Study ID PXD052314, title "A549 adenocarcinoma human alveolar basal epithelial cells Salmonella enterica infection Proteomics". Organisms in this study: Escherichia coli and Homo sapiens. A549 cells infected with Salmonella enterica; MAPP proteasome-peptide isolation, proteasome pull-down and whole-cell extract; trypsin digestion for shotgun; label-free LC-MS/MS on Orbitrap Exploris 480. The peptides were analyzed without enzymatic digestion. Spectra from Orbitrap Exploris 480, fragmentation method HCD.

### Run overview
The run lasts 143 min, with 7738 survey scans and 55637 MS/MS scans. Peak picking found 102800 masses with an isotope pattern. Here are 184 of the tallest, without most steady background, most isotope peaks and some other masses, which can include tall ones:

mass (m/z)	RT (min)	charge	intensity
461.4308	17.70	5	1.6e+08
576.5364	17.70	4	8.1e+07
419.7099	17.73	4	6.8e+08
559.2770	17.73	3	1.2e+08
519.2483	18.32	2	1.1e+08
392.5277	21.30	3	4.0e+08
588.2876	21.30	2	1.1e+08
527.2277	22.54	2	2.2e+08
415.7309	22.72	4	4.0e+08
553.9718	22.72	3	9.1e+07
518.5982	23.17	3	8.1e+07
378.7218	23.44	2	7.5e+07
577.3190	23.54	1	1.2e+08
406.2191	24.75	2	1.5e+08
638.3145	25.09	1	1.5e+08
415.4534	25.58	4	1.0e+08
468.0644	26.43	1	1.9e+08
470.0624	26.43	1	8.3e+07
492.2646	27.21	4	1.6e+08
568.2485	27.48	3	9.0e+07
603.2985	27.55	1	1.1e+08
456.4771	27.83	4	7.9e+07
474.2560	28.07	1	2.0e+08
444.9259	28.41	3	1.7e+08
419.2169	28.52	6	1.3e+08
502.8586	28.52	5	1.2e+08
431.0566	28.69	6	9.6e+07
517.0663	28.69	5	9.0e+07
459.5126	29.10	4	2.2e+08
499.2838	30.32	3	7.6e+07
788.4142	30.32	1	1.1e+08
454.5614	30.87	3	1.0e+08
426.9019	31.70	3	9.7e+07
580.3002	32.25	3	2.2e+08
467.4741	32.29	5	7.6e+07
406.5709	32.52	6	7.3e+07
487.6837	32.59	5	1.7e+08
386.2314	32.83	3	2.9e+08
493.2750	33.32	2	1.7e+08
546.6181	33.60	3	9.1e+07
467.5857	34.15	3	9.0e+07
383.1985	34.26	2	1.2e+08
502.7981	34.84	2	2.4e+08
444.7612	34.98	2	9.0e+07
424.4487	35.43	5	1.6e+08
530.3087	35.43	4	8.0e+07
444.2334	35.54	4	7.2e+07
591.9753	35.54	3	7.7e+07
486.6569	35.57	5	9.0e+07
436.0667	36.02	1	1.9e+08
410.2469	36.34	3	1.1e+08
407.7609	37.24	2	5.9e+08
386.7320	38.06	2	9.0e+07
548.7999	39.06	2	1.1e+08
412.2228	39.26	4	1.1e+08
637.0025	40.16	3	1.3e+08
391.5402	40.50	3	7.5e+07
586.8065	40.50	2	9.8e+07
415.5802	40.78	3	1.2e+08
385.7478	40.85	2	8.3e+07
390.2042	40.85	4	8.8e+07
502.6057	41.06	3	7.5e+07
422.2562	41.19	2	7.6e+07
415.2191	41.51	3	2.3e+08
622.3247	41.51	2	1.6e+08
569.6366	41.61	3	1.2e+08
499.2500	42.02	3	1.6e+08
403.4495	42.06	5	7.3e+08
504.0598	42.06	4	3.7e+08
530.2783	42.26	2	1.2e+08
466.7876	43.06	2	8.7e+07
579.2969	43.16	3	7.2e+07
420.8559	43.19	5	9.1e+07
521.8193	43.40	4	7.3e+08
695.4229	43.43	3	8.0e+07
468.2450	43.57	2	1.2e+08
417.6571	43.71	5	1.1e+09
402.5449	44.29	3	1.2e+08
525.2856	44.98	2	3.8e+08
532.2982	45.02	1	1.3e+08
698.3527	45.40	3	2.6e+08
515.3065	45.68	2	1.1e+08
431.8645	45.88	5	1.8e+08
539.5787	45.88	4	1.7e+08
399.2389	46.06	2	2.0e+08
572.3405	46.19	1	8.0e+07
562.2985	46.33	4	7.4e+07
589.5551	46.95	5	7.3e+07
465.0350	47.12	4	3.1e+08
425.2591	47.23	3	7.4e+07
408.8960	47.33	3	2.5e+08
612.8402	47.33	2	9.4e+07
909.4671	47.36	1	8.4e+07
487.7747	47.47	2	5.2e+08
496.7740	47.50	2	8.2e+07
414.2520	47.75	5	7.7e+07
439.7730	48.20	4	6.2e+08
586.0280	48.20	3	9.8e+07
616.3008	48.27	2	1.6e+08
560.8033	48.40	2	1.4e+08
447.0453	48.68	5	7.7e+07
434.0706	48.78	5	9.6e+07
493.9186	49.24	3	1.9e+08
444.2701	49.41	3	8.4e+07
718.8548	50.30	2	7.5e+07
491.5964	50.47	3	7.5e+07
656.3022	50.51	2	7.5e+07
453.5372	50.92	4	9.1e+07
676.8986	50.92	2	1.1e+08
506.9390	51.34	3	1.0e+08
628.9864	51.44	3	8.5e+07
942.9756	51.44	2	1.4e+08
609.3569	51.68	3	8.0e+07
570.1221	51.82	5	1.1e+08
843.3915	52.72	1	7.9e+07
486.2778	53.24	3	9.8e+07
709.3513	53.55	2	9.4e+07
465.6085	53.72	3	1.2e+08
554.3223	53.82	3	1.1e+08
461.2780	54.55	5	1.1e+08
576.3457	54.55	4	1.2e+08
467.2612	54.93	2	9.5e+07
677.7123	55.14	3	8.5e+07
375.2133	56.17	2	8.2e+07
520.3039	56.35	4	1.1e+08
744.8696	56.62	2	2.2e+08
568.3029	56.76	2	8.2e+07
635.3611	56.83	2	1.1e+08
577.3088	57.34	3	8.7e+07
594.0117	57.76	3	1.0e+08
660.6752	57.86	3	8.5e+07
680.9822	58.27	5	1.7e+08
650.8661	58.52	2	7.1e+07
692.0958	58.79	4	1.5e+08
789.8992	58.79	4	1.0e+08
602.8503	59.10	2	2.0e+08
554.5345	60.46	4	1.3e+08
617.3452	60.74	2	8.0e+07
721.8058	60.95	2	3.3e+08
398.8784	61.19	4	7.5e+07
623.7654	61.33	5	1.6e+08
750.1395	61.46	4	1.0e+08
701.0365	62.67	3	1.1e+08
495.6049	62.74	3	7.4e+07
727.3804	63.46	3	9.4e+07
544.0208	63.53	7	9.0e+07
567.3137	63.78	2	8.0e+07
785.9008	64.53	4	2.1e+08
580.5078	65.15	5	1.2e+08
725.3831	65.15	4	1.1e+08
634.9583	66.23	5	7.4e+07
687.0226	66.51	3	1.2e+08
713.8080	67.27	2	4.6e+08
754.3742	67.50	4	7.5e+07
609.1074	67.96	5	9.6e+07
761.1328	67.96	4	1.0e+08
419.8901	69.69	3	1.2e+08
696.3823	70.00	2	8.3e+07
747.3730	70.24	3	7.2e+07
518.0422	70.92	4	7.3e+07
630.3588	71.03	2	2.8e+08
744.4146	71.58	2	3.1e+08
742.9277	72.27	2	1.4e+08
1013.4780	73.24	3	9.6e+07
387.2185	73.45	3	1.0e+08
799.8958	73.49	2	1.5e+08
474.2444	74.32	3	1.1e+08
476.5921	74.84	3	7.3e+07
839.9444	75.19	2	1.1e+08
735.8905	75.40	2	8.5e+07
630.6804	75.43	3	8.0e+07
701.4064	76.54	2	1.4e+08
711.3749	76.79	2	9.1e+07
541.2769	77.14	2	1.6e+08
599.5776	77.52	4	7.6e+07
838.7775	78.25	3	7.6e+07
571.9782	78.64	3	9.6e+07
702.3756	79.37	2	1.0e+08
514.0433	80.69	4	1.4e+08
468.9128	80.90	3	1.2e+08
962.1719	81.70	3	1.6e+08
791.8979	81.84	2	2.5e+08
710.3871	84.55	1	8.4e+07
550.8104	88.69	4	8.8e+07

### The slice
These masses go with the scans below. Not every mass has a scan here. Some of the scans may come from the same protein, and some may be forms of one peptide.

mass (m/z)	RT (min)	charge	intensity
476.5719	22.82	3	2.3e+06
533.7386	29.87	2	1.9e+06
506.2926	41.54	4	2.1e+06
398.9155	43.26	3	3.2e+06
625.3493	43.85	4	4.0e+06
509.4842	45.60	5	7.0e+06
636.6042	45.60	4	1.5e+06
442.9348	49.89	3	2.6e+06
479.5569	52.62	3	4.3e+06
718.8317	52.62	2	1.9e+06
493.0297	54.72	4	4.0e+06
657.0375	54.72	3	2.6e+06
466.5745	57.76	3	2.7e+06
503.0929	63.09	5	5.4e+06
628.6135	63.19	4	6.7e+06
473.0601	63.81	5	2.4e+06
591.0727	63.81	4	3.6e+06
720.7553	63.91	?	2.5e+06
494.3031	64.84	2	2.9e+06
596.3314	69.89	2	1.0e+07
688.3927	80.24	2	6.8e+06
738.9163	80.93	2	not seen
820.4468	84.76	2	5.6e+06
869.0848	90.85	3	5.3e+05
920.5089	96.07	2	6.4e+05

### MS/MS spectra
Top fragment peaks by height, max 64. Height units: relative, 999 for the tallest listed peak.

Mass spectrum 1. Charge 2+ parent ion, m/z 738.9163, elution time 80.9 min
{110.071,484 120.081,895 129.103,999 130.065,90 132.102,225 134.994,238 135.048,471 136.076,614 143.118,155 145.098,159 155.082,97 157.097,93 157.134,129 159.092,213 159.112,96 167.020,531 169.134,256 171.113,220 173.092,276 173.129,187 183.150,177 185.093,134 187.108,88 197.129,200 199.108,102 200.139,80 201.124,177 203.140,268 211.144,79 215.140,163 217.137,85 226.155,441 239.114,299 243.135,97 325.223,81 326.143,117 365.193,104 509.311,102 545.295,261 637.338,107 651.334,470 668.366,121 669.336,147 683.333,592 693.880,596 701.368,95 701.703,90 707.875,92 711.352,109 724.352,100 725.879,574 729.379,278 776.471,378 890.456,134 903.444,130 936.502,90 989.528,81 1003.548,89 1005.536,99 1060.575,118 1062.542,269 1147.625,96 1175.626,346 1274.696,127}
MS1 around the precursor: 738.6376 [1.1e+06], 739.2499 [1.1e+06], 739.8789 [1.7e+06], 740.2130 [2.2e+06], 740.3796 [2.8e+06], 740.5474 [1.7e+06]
Proposed peptide: TALTCPHPLAGIVAL - fairly high
From: Acyl-protein thioesterase 2 (LYPLA2, O95372)
Peak labels: 110.071 immonium H; 1175.626 b12; 173.092 b2; 1062.542 b11; 203.140 y2; 132.102 y1; 145.098 a2; 1274.696 b13; 724.352 b7; 155.082 b2-H2O; 1147.625 a12

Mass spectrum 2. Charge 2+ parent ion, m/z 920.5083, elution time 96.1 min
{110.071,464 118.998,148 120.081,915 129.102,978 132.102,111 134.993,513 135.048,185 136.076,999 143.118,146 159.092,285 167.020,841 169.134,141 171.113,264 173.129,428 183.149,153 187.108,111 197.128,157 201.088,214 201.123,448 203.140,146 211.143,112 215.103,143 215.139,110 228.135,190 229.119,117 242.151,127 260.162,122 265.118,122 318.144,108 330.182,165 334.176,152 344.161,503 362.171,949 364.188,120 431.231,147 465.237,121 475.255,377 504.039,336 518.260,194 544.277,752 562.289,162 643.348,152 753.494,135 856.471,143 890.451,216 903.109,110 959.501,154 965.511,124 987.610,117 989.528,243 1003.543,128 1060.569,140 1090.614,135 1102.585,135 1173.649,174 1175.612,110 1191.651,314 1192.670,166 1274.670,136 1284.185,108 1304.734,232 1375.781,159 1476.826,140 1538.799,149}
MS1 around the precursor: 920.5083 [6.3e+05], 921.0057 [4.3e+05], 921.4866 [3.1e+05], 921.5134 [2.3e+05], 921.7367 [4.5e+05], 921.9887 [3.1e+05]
Against scan 1, this peptide measures about 363.18 Da heavier. Recurring here: that scan's y1 and y2. Shifted by that mass: that scan's b12 to 1538.799 (b15 here).
Proposed peptide: SLYTALTCPHPLAGIVAL - high
From: Acyl-protein thioesterase 2 (LYPLA2, O95372)
Peak labels: 136.076 immonium Y; 110.071 immonium H; 201.123 b2; 173.129 a2; 1191.651 y12; 1304.734 y13; 518.260 b5-H2O; 1173.649 y12-H2O; 1375.781 y14; 1538.799 b15; 203.140 y2; 1476.826 y15; 753.494 y8; 1090.614 y11; 242.151 LAG internal; 465.237 b4; 364.188 b3; 987.610 y10; 132.102 y1

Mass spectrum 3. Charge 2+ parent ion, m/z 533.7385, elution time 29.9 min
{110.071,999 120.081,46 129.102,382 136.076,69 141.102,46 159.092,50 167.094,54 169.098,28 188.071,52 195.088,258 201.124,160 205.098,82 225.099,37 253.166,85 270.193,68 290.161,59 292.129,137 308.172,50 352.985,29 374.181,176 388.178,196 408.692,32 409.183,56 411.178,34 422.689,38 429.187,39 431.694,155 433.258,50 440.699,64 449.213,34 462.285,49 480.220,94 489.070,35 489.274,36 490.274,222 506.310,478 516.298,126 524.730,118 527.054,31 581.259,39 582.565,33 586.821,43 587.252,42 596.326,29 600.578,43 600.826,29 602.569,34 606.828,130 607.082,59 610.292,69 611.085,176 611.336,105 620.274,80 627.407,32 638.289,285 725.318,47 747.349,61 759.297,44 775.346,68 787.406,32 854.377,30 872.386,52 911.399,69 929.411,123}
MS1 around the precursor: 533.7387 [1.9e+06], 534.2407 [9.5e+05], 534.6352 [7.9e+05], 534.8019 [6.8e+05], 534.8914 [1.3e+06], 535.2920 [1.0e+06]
Proposed peptide: HGLGDTGHSW - high
From: Acyl-protein thioesterase 2 (LYPLA2, O95372)
Peak labels: 110.071 immonium H; 638.289 b7; 195.088 b2; 388.178 b8++; 431.694 b9++; 292.129 y2; 929.411 y9; 524.730 p-H2O++; 480.220 b5; 205.098 y1; 620.274 b7-H2O; 610.292 a7; 911.399 y9-H2O; 775.346 b8; 747.349 a8; 290.161 b3-H2O; 167.094 a2; 872.386 y8; 159.092 immonium W; 308.172 b3; 759.297 y7; 587.252 y5; 429.187 y3; 422.689 b9-H2O++; 225.099 HS internal; 411.178 y3-H2O; 854.377 y8-H2O

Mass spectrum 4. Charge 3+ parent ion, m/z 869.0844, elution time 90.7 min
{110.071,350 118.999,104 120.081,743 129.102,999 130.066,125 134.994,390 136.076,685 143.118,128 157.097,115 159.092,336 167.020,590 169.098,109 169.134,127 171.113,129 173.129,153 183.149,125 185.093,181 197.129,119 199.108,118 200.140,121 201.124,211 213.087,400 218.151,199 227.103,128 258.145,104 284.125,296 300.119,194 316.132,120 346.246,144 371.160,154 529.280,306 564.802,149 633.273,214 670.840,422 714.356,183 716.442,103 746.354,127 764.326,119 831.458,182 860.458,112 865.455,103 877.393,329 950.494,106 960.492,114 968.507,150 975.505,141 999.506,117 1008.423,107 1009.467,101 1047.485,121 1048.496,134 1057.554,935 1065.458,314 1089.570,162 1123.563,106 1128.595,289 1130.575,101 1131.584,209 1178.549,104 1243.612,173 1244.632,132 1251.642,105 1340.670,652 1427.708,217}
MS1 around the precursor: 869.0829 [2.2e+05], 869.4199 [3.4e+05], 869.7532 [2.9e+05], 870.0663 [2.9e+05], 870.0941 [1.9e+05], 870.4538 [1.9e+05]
Proposed peptide: MPSWFDLMGLSPDAPEDEAGIKKA - high
From: Acyl-protein thioesterase 2 (LYPLA2, O95372)
Peak labels: 1057.554 y10; 120.081 immonium F; 1340.670 y13; 670.840 y13++; 213.087 PD internal; 159.092 immonium W; 877.393 b7; 1065.458 b9; 529.280 y10++; 284.125 PDA internal; 1128.595 y11; 1427.708 y14; 201.124 y2-NH3; 218.151 y2; 300.119 SPD internal; 714.356 y14++; 831.458 y8; 185.093 PS internal; 1243.612 y12; 371.160 SPDA internal; 564.802 y11++; 346.246 y3; 171.113 GL internal; 227.103 PE internal; 143.118 GL-CO internal; 746.354 PSWFDL internal; 200.140 y2-H2O; 316.132 b3; 199.108 PE-CO internal; 157.097 PS-CO internal; 960.492 y9; 169.098 AP internal; 1008.423 b8; 1178.549 b10; 258.145 GLS internal; 716.442 y7

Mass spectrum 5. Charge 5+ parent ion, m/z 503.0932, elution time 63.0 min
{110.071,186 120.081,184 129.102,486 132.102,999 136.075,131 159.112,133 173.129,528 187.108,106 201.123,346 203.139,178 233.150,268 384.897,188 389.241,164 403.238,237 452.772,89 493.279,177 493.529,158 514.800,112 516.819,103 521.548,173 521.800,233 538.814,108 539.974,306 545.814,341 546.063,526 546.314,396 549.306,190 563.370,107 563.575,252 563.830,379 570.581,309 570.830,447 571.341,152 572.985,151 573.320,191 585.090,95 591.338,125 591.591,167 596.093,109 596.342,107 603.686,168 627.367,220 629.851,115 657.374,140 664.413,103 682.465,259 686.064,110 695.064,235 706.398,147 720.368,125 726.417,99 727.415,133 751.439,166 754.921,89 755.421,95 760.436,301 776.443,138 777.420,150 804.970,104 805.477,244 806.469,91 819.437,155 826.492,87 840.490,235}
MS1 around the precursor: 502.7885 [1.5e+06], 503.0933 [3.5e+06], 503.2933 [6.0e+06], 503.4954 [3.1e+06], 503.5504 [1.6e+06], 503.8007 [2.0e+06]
Proposed peptide: STIRLPHVKYICPHAPRIPVTL - high
From: Acyl-protein thioesterase 2 (LYPLA2, O95372)
Peak labels: 132.102 y1; 760.436 b20+++; 233.150 y2; 403.238 b7++; 695.064 b18+++; 573.320 b15+++ 13C; 549.306 b14+++; 110.071 immonium H; 572.985 b15+++; 706.398 b12++; 657.374 b17+++; 727.415 b19+++; 136.075 immonium Y; 563.370 PRIPV internal; 516.819 b9++; 664.413 PRIPVT internal; 755.421 b13++ 13C; 754.921 b13++; 452.772 b8++

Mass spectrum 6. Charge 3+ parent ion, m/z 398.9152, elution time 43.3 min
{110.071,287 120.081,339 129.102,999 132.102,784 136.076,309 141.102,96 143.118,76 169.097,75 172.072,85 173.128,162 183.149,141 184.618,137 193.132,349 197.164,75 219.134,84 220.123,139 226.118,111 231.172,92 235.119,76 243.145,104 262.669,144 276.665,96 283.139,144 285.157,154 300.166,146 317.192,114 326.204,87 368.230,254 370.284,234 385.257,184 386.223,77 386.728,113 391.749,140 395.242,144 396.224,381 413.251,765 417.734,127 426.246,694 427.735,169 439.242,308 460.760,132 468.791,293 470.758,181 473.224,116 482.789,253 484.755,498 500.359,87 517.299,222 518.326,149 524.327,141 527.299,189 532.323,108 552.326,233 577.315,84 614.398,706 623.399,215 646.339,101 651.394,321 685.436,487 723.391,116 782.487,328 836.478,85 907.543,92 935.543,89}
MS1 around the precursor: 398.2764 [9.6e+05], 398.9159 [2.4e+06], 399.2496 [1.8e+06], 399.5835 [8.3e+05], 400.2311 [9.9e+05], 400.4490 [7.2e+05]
Proposed peptide: KNGIPANRIVL - high
From: Acyl-protein thioesterase 2 (LYPLA2, O95372)
Peak labels: 132.102 y1; 413.251 b4; 614.398 y5; 426.246 b8++; 685.436 y6; 396.224 b4-NH3; 782.487 y7; 651.394 PANRIV internal; 439.242 PANR internal; 482.789 b9++; 552.326 PANRI internal; 385.257 a4; 285.157 NGI internal; 300.166 b3; 283.139 b3-NH3; 395.242 b4-H2O; 391.749 y7++; 417.734 b8-NH3++; 226.118 b2-NH3; 532.323 b10++; 243.145 b2; 231.172 y2; 500.359 y4

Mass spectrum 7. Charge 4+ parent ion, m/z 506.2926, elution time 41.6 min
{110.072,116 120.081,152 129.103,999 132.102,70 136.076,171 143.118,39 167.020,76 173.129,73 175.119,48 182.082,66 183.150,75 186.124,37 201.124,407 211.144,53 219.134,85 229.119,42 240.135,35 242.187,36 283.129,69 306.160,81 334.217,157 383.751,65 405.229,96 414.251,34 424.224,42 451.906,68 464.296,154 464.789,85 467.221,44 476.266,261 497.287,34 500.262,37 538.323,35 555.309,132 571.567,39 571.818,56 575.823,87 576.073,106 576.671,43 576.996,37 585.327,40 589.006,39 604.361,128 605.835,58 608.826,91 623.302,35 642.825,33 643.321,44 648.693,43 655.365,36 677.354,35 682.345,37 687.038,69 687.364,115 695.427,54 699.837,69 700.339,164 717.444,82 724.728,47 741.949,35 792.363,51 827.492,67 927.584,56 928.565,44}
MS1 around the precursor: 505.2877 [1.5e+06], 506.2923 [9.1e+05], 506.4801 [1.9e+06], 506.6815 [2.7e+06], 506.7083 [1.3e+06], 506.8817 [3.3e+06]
Proposed peptide: EKLRSVVTPARVQFKTY - fairly high
From: Acyl-protein thioesterase 2 (LYPLA2, O95372)
Peak labels: 136.076 immonium Y; 120.081 immonium F; 555.309 y9++; 283.129 y2; 182.082 y1; 605.835 y10++; 695.427 b6-H2O; 589.006 y15+++; 655.365 y11++; 240.135 b2-H2O; 497.287 b9-NH3++

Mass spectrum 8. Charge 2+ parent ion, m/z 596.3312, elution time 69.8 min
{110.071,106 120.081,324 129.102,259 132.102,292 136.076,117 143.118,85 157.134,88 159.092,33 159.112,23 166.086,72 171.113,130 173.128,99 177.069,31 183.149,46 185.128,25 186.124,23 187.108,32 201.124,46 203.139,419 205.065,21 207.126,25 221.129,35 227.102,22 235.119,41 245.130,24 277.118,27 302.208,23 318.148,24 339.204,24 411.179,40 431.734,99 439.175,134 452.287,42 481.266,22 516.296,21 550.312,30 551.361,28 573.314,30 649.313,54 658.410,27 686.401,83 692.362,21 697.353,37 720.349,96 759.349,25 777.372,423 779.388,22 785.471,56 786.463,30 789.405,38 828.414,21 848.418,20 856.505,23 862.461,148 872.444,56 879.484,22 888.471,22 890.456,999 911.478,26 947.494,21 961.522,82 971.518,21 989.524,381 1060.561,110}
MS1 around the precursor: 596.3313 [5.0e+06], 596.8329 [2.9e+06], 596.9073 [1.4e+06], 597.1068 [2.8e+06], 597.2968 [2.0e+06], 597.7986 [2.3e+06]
Relative to scan 1, the neutral mass is about 285.17 Da lighter. The peaks in common include scan 1's y1 and y2. Shifted by that mass: that scan's b7 to 439.175 (b4 here), b11 to 777.372 (b8 here), b12 to 890.456 (b9 here), b13 to 989.524 (b10 here).
Proposed peptide: TCPHPLAGIVAL - high
From: Acyl-protein thioesterase 2 (LYPLA2, O95372)
Peak labels: 890.456 b9; 777.372 b8; 203.139 y2; 989.524 b10; 132.102 y1; 862.461 a9; 439.175 b4; 171.113 GI internal; 1060.561 b11; 110.071 immonium H; 720.349 b7; 143.118 GI-CO internal; 872.444 b9-H2O; 649.313 b6; 452.287 PLAGI internal; 235.119 PH internal; 411.179 a4; 177.069 a2; 573.314 PHPLAG internal; 185.128 y2-H2O; 207.126 PH-CO internal; 339.204 PLAG internal; 302.208 y3; 971.518 b10-H2O; 516.296 PHPLA internal; 205.065 b2

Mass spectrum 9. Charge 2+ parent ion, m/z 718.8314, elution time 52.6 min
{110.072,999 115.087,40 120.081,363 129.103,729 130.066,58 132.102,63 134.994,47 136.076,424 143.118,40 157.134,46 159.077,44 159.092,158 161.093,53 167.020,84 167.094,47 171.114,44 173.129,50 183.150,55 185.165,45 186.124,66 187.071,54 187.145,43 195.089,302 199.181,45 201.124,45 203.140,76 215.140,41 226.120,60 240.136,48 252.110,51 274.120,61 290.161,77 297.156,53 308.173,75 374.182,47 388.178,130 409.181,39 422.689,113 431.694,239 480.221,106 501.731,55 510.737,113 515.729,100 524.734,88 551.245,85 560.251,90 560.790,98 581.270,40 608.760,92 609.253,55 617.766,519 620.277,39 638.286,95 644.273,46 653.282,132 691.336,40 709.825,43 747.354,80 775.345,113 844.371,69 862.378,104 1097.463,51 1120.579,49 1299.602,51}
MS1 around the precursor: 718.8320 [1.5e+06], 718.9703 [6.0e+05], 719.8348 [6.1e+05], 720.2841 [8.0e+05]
Relative to scan 3, the neutral mass is about 370.19 Da heavier. The peaks in common include that scan's b2, b3, b5, b7, b8, b8++ and b9++. Moved by the same mass: that scan's y9 to 1299.602 (y13 here).
Proposed peptide: HGLGDTGHSWADAL - high
From: Acyl-protein thioesterase 2 (LYPLA2, O95372)
Peak labels: 110.072 immonium H; 617.766 b12++; 195.089 b2; 431.694 b9++; 159.092 immonium W; 653.282 b13++; 388.178 b8++; 775.345 b8; 422.689 b9-H2O++; 480.221 b5; 862.378 b9; 515.729 b10-H2O++; 638.286 b7; 608.760 b12-H2O++; 560.251 b11++; 524.734 b10++; 551.245 b11-H2O++; 747.354 a8; 290.161 b3-H2O; 203.140 y2; 308.173 b3; 844.371 b9-H2O; 132.102 y1; 274.120 SW internal; 187.071 AD internal; 1299.602 y13; 167.094 a2; 644.273 b13-H2O++; 171.114 GL internal; 159.077 TG internal; 709.825 p-H2O++; 581.270 b6; 143.118 GL-CO internal; 620.277 b7-H2O

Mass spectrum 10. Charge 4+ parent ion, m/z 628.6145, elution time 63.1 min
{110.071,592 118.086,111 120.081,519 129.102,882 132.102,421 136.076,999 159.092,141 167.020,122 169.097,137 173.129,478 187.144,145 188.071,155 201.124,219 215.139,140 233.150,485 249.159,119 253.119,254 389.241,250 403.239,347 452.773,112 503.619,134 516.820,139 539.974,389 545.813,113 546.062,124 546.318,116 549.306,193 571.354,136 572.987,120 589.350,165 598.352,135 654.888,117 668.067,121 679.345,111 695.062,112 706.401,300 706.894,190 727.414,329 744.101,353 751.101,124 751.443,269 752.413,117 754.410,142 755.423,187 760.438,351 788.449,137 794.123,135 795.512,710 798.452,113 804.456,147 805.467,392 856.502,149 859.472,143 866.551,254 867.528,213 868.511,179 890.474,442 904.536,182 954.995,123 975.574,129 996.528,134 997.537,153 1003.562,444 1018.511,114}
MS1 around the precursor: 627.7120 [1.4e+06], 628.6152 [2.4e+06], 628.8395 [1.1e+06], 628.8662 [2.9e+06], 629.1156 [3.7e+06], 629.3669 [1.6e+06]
The same neutral mass as scan 5, in a different charge state and at about the same time. The peaks in common include that scan's b12++, b14+++, b15+++, b18+++, b19+++, b20+++, y1 and y2.
Proposed peptide: STIRLPHVKYICPHAPRIPVTL - high
From: Acyl-protein thioesterase 2 (LYPLA2, O95372)
Peak labels: 136.076 immonium Y; 795.512 y7; 110.071 immonium H; 233.150 y2; 173.129 VT-CO internal; 132.102 y1; 805.467 b7; 760.438 b20+++; 403.239 b7++; 727.414 b19+++; 706.401 b12++; 866.551 y8; 201.124 VT internal; 549.306 b14+++; 904.536 b8; 589.350 b10-H2O++; 804.456 y14++; 215.139 y2-H2O; 516.820 b9++; 788.449 b7-NH3; 169.097 AP internal; 571.354 b5; 794.123 b21+++; 598.352 b10++; 503.619 b13+++; 572.987 b15+++; 654.888 b11++; 695.062 b18+++; 452.773 b8++

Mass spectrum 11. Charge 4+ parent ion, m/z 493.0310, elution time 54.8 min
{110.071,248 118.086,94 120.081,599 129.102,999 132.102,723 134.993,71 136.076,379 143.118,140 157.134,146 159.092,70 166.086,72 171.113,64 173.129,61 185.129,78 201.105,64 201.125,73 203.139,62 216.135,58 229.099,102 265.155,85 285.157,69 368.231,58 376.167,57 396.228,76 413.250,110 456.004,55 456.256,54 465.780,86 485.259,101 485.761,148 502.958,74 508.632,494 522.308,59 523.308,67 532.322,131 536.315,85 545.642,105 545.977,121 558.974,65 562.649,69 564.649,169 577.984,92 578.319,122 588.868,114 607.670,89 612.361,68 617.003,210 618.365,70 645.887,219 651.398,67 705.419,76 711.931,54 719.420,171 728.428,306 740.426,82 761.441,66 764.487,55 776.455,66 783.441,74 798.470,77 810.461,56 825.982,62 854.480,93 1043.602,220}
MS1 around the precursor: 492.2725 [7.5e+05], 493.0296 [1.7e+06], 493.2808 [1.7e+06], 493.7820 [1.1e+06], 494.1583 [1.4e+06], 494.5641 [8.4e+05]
Against scan 6, the neutral mass is about 774.37 Da heavier. The peaks in common include scan 6's b4, b10++ and y1.
Proposed peptide: KNGIPANRIVLGGFSQGGAL - fairly high
From: Acyl-protein thioesterase 2 (LYPLA2, O95372)
Peak labels: 132.102 y1; 120.081 immonium F; 645.887 b13++; 719.420 b14++; 532.322 b10++; 588.868 b11++; 413.250 b4; 185.129 y2-H2O; 396.228 b4-NH3; 285.157 NGI internal; 651.398 PANRIV internal; 203.139 y2

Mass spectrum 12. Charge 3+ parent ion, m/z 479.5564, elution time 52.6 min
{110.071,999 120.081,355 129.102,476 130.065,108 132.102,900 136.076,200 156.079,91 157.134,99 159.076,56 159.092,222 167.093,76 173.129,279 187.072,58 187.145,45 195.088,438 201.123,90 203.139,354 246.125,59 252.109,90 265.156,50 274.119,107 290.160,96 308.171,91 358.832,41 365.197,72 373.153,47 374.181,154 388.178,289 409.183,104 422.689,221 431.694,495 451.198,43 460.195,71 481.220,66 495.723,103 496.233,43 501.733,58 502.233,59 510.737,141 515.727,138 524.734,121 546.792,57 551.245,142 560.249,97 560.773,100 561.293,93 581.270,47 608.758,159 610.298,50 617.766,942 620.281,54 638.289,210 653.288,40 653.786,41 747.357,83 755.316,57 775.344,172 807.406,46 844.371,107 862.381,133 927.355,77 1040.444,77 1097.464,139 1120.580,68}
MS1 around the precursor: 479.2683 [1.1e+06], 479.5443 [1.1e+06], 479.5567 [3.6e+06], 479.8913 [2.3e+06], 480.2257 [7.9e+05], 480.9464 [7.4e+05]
Same neutral mass as scan 9, at another charge and at about the same time. Recurring here: that scan's b9, b9++, b10++, b11++, b12++, b13++, y1 and y2.
Proposed peptide: HGLGDTGHSWADAL - high
From: Acyl-protein thioesterase 2 (LYPLA2, O95372)
Peak labels: 110.071 immonium H; 617.766 b12++; 132.102 y1; 431.694 b9++; 195.088 b2; 203.139 y2; 388.178 b8++; 159.092 immonium W; 422.689 b9-H2O++; 638.289 b7; 775.344 b8; 608.758 b12-H2O++; 551.245 b11-H2O++; 515.727 b10-H2O++; 862.381 b9; 524.734 b10++; 274.119 SW internal; 844.371 b9-H2O; 560.249 b11++; 290.160 b3-H2O; 308.171 b3; 747.357 a8; 167.093 a2; 365.197 b4; 246.125 SW-CO internal; 187.072 AD internal; 159.076 TG internal; 620.281 b7-H2O; 610.298 a7; 581.270 b6; 373.153 WAD internal; 653.786 b13++ 13C; 653.288 b13++

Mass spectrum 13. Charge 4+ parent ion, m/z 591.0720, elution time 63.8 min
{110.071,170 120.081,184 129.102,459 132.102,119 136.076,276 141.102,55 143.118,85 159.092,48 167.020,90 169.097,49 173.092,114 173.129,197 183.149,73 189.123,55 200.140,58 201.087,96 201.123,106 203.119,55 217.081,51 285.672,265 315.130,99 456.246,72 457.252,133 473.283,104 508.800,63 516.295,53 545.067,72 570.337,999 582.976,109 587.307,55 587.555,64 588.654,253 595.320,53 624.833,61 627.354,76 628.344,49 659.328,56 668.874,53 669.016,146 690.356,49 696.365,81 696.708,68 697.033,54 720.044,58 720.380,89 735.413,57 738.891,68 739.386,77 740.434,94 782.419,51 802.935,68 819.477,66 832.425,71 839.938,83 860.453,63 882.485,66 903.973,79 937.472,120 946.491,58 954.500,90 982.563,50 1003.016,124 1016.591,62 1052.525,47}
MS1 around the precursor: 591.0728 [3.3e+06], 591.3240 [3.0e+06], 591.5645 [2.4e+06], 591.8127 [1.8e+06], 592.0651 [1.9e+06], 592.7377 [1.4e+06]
Proposed peptide: AENIKALIEHEMKNGIPANRI - high
From: Acyl-protein thioesterase 2 (LYPLA2, O95372)
Peak labels: 570.337 y5; 285.672 y5++; 110.071 immonium H; 132.102 y1; 173.092 a2; 473.283 y4; 315.130 b3; 201.087 b2; 740.434 b7; 839.938 b15++; 627.354 b6; 624.833 b11++; 982.563 b9; 690.356 b12++

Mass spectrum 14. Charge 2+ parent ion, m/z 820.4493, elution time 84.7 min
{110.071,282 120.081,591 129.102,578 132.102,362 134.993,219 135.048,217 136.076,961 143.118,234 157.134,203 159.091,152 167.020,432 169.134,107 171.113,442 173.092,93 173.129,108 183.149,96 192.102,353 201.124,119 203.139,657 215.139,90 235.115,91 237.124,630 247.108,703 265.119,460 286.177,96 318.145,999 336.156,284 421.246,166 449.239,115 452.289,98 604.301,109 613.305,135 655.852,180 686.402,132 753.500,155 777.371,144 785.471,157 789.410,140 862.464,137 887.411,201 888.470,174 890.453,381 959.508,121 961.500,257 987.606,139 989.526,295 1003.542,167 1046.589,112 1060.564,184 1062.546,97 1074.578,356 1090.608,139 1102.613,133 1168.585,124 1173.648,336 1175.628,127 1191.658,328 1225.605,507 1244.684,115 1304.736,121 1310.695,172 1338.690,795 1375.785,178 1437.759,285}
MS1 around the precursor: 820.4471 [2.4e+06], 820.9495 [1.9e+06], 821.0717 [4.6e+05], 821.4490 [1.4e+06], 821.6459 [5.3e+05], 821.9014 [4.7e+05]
Relative to scan 1, this peptide measures about 163.07 Da heavier. Shared peaks include scan 1's y1 and y2. Shifted by that mass: scan 1's b2 to 336.156 (b3 here), b7 to 887.411 (b8 here), b11 to 1225.605 (b12 here), b12 to 1338.690 (b13 here), b13 to 1437.759 (b14 here).
Proposed peptide: YTALTCPHPLAGIVAL - high
From: Acyl-protein thioesterase 2 (LYPLA2, O95372)
Peak labels: 318.145 b3-H2O; 136.076 immonium Y; 1338.690 b13; 247.108 b2-H2O; 203.139 y2; 237.124 a2; 1225.605 b12; 265.119 b2; 171.113 GI internal; 132.102 y1; 1173.648 y12-H2O; 1191.658 y12; 1437.759 b14; 336.156 b3; 110.071 immonium H; 143.118 GI-CO internal; 887.411 b8; 1375.785 y14; 1310.695 a13; 421.246 a4; 1090.608 y11; 987.606 y10; 613.305 b12++; 1168.585 b11; 1304.736 y13; 449.239 b4; 604.301 b12-H2O++; 452.289 PLAGI internal; 286.177 TAL internal; 173.092 TA internal; 215.139 LT internal

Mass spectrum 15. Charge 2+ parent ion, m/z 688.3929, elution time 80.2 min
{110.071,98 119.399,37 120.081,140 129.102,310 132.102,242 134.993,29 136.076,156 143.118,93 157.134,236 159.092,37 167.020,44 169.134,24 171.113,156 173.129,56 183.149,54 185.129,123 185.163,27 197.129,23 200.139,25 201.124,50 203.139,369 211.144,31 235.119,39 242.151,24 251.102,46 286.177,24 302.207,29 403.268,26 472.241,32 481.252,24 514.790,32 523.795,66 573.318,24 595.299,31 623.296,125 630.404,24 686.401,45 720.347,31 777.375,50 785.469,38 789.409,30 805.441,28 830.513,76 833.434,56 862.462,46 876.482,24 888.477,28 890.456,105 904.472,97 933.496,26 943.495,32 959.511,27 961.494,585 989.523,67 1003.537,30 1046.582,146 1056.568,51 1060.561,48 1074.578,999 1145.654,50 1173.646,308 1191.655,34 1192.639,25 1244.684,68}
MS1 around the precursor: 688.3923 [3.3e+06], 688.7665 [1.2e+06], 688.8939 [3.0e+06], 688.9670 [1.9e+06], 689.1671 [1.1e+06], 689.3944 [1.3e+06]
Relative to scan 1, the neutral mass is about 101.05 Da lighter. The peaks in common include that scan's y1 and y2. Moved by the same mass: that scan's b7 to 623.296 (b6 here), b11 to 961.494 (b10 here), b12 to 1074.578 (b11 here), b13 to 1173.646 (b12 here).
Proposed peptide: ALTCPHPLAGIVAL - high
From: Acyl-protein thioesterase 2 (LYPLA2, O95372)
Peak labels: 1074.578 b11; 961.494 b10; 203.139 y2; 1173.646 b12; 132.102 y1; 157.134 a2; 171.113 GI internal; 1046.582 a11; 623.296 b6; 185.129 b2; 110.071 immonium H; 904.472 b9; 143.118 GI-CO internal; 1244.684 b13; 833.434 b8; 183.149 PL-CO internal; 1056.568 b11-H2O; 1145.654 a12; 235.119 PH internal; 1191.655 y12; 472.241 b10-H2O++; 720.347 b7; 211.144 PL internal; 595.299 a6; 302.207 y3; 805.441 a8; 933.496 a10; 242.151 LAG internal; 286.177 b3; 481.252 b10++; 876.482 a9; 573.318 PHPLAG internal

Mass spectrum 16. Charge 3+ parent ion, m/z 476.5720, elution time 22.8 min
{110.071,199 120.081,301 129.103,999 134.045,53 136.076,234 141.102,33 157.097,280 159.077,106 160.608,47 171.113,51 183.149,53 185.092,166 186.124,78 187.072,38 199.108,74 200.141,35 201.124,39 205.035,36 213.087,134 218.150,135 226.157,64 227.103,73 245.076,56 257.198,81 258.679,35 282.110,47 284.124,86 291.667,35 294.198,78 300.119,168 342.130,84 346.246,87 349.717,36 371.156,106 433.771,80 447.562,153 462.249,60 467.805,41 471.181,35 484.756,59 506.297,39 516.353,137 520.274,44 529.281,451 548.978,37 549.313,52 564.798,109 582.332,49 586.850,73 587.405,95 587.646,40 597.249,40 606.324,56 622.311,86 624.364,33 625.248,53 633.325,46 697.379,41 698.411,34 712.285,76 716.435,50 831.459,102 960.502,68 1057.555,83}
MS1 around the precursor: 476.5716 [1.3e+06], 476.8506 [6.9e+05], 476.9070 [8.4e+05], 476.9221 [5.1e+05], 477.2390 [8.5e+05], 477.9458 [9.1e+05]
Relative to scan 4, the neutral mass is about 1177.54 Da lighter. Shared peaks include scan 4's y2, y3, y7, y8, y9, y10, y10++ and y11++.
Proposed peptide: SPDAPEDEAGIKKA - high
From: Acyl-protein thioesterase 2 (LYPLA2, O95372)
Peak labels: 529.281 y10++; 157.097 a2; 300.119 b3; 185.092 b2; 447.562 y13+++; 516.353 y5; 218.150 y2; 564.798 y11++; 371.156 b4; 831.459 y8; 346.246 y3; 284.124 PDA internal; 622.311 y12++; 342.130 PED internal; 1057.555 y10; 294.198 y6++; 712.285 b7; 960.502 y9; 625.248 PDAPED internal; 716.435 y7; 282.110 b3-H2O; 520.274 y10-H2O++; 597.249 b6; 201.124 y2-NH3; 349.717 y7-H2O++; 200.141 y2-H2O; 258.679 y5++

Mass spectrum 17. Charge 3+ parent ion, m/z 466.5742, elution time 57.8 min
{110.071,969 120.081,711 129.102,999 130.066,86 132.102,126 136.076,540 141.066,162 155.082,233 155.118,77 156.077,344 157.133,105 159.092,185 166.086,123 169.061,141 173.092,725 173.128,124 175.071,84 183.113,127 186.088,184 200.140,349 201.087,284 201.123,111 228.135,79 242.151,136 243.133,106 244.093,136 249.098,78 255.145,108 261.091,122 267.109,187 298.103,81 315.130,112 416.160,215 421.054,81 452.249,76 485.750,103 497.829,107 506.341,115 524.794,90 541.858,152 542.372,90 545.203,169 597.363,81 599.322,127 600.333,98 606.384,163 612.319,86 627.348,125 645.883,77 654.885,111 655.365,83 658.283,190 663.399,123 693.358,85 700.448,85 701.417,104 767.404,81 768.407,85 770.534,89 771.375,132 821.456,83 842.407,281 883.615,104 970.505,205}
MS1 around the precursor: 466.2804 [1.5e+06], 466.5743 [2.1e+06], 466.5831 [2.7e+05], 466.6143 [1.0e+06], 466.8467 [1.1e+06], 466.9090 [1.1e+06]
Against scan 13, the neutral mass is about 963.56 Da lighter. The peaks in common include that scan's b2, b3 and b6.
Proposed peptide: AENIKALIEHEM - high
From: Acyl-protein thioesterase 2 (LYPLA2, O95372)
Peak labels: 110.071 immonium H; 173.092 a2; 201.087 b2; 842.407 y7; 416.160 y3; 970.505 y8; 658.283 y5; 545.203 y4; 771.375 y6; 599.322 y10++; 627.348 b6; 261.091 y2-H2O; 315.130 b3; 485.750 y8++; 298.103 b3-NH3

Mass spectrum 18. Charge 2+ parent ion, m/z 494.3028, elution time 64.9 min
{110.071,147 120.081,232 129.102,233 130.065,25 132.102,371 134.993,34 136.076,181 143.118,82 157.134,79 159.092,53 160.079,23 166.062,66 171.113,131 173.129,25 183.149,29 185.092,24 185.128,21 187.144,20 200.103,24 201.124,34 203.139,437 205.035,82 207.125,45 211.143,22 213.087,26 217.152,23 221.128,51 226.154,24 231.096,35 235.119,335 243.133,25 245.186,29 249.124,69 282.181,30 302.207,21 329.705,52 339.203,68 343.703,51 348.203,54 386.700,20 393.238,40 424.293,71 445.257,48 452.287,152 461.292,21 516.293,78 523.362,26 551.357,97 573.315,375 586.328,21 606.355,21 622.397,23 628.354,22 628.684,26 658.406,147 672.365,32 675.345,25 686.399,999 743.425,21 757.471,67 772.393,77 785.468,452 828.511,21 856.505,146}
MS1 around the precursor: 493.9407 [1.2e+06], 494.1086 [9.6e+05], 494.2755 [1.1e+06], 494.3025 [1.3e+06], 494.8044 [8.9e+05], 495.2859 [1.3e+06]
Against scan 8, this peptide measures about 204.06 Da lighter. Shared peaks include scan 8's y1, y2 and y3. Shifted by that mass: that scan's b4 to 235.119 (b2 here), b6 to 445.257 (b4 here), b7 to 516.293 (b5 here), b8 to 573.315 (b6 here), b9 to 686.399 (b7 here).
Proposed peptide: PHPLAGIVAL - high
From: Acyl-protein thioesterase 2 (LYPLA2, O95372)
Peak labels: 686.399 b7; 785.468 b8; 203.139 y2; 573.315 b6; 132.102 y1; 235.119 b2; 452.287 PLAGI internal; 658.406 a7; 110.071 immonium H; 856.505 b9; 171.113 GI internal; 551.357 PLAGIV internal; 143.118 GI-CO internal; 516.293 b5; 339.203 PLAG internal; 757.471 a8; 348.203 HPL internal; 343.703 b7++; 445.257 b4; 207.125 a2; 393.238 b8++; 282.181 PLA internal; 183.149 PL-CO internal; 211.143 PL internal; 828.511 a9; 302.207 y3; 185.128 y2-H2O

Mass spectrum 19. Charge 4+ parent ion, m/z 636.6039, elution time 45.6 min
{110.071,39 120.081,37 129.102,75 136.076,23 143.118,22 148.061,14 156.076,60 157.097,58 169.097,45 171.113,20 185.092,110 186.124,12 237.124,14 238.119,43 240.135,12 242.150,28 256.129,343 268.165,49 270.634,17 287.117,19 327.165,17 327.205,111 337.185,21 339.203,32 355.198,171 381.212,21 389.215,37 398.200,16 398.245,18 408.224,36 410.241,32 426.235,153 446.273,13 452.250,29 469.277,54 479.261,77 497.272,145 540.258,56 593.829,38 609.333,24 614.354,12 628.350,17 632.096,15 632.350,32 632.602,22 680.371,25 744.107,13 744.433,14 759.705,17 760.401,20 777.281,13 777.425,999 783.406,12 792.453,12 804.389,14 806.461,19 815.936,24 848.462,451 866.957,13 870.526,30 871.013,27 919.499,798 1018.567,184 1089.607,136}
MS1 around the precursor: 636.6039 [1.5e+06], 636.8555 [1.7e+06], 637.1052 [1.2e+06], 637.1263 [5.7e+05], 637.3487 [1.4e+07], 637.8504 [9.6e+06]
Proposed peptide: EKLRSVVTPARVQFKTYPGVMH - fairly high
From: Acyl-protein thioesterase 2 (LYPLA2, O95372)
Peak labels: 848.462 p+++; 156.076 y1; 540.258 y5; 110.071 immonium H; 120.081 immonium F; 632.350 p-NH3++++; 870.526 b15++; 815.936 y14++; 136.076 immonium Y; 632.602 p-NH3++++ 13C; 287.117 y2; 806.461 b14++; 398.245 b7-NH3++; 270.634 y5++; 632.096 p-H2O++++; 446.273 b12+++; 240.135 b2-H2O; 614.354 b5

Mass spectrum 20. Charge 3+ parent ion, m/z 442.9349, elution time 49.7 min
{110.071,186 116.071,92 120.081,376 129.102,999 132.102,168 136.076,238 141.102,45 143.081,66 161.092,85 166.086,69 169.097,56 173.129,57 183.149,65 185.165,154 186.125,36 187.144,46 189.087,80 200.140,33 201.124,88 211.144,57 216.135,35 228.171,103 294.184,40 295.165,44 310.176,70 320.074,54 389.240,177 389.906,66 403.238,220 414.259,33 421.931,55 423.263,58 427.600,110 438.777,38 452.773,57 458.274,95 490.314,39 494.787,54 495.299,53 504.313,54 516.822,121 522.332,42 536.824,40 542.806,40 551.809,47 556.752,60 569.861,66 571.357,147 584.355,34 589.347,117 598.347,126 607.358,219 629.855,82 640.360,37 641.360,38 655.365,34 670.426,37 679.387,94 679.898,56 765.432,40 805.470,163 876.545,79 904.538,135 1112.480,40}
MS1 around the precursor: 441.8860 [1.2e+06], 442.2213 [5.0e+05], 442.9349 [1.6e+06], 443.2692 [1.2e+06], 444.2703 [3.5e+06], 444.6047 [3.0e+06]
Against scan 10, this peptide measures about 1184.65 Da lighter. Shared peaks include that scan's b5, b7, b7++, b8, b8++, b9++, b10++ and y1.
Proposed peptide: STIRLPHVKYI - high
From: Acyl-protein thioesterase 2 (LYPLA2, O95372)
Peak labels: 136.076 immonium Y; 403.238 b7++; 110.071 immonium H; 132.102 y1; 805.470 b7; 571.357 b5; 904.538 b8; 598.347 b10++; 516.822 b9++; 589.347 b10-H2O++; 458.274 b4; 161.092 a2; 189.087 b2; 876.545 a8; 569.861 y9++; 423.263 y3; 452.773 b8++; 295.165 y2; 522.332 y4

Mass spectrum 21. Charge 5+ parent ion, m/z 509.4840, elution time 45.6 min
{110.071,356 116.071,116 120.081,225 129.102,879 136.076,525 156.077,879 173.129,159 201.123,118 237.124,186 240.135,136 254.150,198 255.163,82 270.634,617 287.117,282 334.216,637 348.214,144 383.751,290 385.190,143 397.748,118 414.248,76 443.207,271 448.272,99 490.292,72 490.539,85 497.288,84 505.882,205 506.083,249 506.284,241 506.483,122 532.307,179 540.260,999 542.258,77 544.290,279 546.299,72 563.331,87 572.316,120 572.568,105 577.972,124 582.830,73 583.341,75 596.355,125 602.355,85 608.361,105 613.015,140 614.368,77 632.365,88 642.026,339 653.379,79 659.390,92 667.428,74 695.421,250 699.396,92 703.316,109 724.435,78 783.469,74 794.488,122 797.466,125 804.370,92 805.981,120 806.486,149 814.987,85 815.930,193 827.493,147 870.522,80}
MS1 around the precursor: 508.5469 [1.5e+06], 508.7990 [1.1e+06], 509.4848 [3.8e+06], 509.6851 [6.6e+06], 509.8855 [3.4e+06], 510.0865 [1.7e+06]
Same neutral mass as scan 19, at another charge and at about the same time. The peaks in common include scan 19's b5, b15++, y1, y2, y5, y5++ and y14++.
Proposed peptide: EKLRSVVTPARVQFKTYPGVMH - fairly high
From: Acyl-protein thioesterase 2 (LYPLA2, O95372)
Peak labels: 540.260 y5; 156.077 y1; 270.634 y5++; 136.076 immonium Y; 110.071 immonium H; 287.117 y2; 544.290 y14+++; 443.207 y4; 695.421 b6-H2O; 506.083 p-NH3^5; 506.284 p-NH3^5 13C; 120.081 immonium F; 505.882 p-H2O^5; 254.150 PGV internal; 815.930 y14++; 173.129 VT-CO internal; 348.214 b6-H2O++; 385.190 PGVM internal; 240.135 b2-H2O; 797.466 b14-H2O++; 596.355 b5-H2O; 577.972 y15+++; 506.483 p-NH3^5 13C2; 794.488 b7-H2O; 397.748 b7-H2O++; 201.123 VT internal; 703.316 y6; 448.272 b8-H2O++; 804.370 y7; 699.396 PARVQF internal; 497.288 b9-NH3++; 255.163 b4-H2O++; 870.522 b15++; 614.368 b5

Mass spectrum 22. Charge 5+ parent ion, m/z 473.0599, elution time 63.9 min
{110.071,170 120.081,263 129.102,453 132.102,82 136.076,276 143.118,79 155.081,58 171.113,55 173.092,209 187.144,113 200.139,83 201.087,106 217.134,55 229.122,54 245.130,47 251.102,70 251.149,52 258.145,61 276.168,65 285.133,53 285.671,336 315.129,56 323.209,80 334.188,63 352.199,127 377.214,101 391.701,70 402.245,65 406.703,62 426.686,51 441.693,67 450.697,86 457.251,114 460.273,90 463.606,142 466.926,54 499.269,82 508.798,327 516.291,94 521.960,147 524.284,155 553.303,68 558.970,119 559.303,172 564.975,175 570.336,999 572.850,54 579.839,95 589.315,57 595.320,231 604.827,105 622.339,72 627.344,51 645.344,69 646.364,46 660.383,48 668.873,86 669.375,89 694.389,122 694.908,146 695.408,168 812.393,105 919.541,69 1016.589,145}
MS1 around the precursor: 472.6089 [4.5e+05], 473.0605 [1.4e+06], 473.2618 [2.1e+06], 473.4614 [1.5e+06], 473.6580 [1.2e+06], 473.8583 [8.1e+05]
The same neutral mass as scan 13, at another charge and at about the same time. Recurring here: scan 13's b2, b3, b6, y1, y5 and y5++.
Proposed peptide: AENIKALIEHEMKNGIPANRI - fairly high
From: Acyl-protein thioesterase 2 (LYPLA2, O95372)
Peak labels: 570.336 y5; 285.671 y5++; 173.092 a2; 110.071 immonium H; 201.087 b2; 132.102 y1; 553.303 y5-NH3; 402.245 y3; 315.129 b3; 627.344 b6

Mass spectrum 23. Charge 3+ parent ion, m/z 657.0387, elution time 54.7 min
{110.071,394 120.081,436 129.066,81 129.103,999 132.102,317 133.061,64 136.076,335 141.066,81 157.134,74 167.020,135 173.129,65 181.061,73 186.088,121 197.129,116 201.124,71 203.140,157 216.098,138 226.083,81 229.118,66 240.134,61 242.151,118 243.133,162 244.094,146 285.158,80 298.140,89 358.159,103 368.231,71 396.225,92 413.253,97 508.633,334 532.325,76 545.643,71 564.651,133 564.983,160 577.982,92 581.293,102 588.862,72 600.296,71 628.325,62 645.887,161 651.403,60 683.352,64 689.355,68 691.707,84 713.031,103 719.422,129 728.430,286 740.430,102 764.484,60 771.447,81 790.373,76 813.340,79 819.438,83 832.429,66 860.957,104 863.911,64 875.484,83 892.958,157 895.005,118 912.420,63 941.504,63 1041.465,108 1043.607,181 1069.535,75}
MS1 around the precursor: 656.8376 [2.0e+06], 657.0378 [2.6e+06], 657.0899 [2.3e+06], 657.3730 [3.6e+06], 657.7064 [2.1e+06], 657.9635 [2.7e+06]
The same neutral mass as scan 11, in a different charge state and at about the same time. The peaks in common include that scan's b4, b10++, b11++, b13++, b14++, y1 and y2.
Proposed peptide: KNGIPANRIVLGGFSQGGAL - fairly high
From: Acyl-protein thioesterase 2 (LYPLA2, O95372)
Peak labels: 120.081 immonium F; 132.102 y1; 645.887 b13++; 203.140 y2; 719.422 b14++; 242.151 y3-H2O; 413.253 b4; 396.225 b4-NH3; 875.484 b18-NH3++; 532.325 b10++; 588.862 b11++

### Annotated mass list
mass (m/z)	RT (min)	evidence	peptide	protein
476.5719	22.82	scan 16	SPDAPEDEAGIKKA	LYPLA2
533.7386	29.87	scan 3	HGLGDTGHSW	LYPLA2
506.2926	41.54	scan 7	EKLRSVVTPARVQFKTY	LYPLA2
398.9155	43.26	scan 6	KNGIPANRIVL	LYPLA2
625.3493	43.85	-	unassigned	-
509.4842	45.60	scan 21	EKLRSVVTPARVQFKTYPGVMH	LYPLA2
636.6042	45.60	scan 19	EKLRSVVTPARVQFKTYPGVMH	LYPLA2
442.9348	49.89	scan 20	STIRLPHVKYI	LYPLA2
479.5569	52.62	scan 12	HGLGDTGHSWADAL	LYPLA2
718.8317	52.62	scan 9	HGLGDTGHSWADAL	LYPLA2
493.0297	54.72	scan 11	KNGIPANRIVLGGFSQGGAL	LYPLA2
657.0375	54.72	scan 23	KNGIPANRIVLGGFSQGGAL	LYPLA2
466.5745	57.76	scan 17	AENIKALIEHEM	LYPLA2
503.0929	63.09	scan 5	STIRLPHVKYICPHAPRIPVTL	LYPLA2
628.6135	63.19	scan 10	STIRLPHVKYICPHAPRIPVTL	LYPLA2
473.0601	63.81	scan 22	AENIKALIEHEMKNGIPANRI	LYPLA2
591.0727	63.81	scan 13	AENIKALIEHEMKNGIPANRI	LYPLA2
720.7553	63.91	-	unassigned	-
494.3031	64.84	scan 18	PHPLAGIVAL	LYPLA2
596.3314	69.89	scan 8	TCPHPLAGIVAL	LYPLA2
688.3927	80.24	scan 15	ALTCPHPLAGIVAL	LYPLA2
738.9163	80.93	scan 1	TALTCPHPLAGIVAL	LYPLA2
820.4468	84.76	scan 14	YTALTCPHPLAGIVAL	LYPLA2
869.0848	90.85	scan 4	MPSWFDLMGLSPDAPEDEAGIKKA	LYPLA2
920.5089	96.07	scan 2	SLYTALTCPHPLAGIVAL	LYPLA2

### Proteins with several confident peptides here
- Scans 1, 2, 3, 4, 5, 6, 7, 8, 9, 10, 11, 12, 13, 14, 15, 16, 17, 18, 19, 20, 21, 22 and 23: 18 peptides of Acyl-protein thioesterase 2 (LYPLA2, O95372). These scans cover residues 31-66, 72-145 and 189-210 of its 231 residues.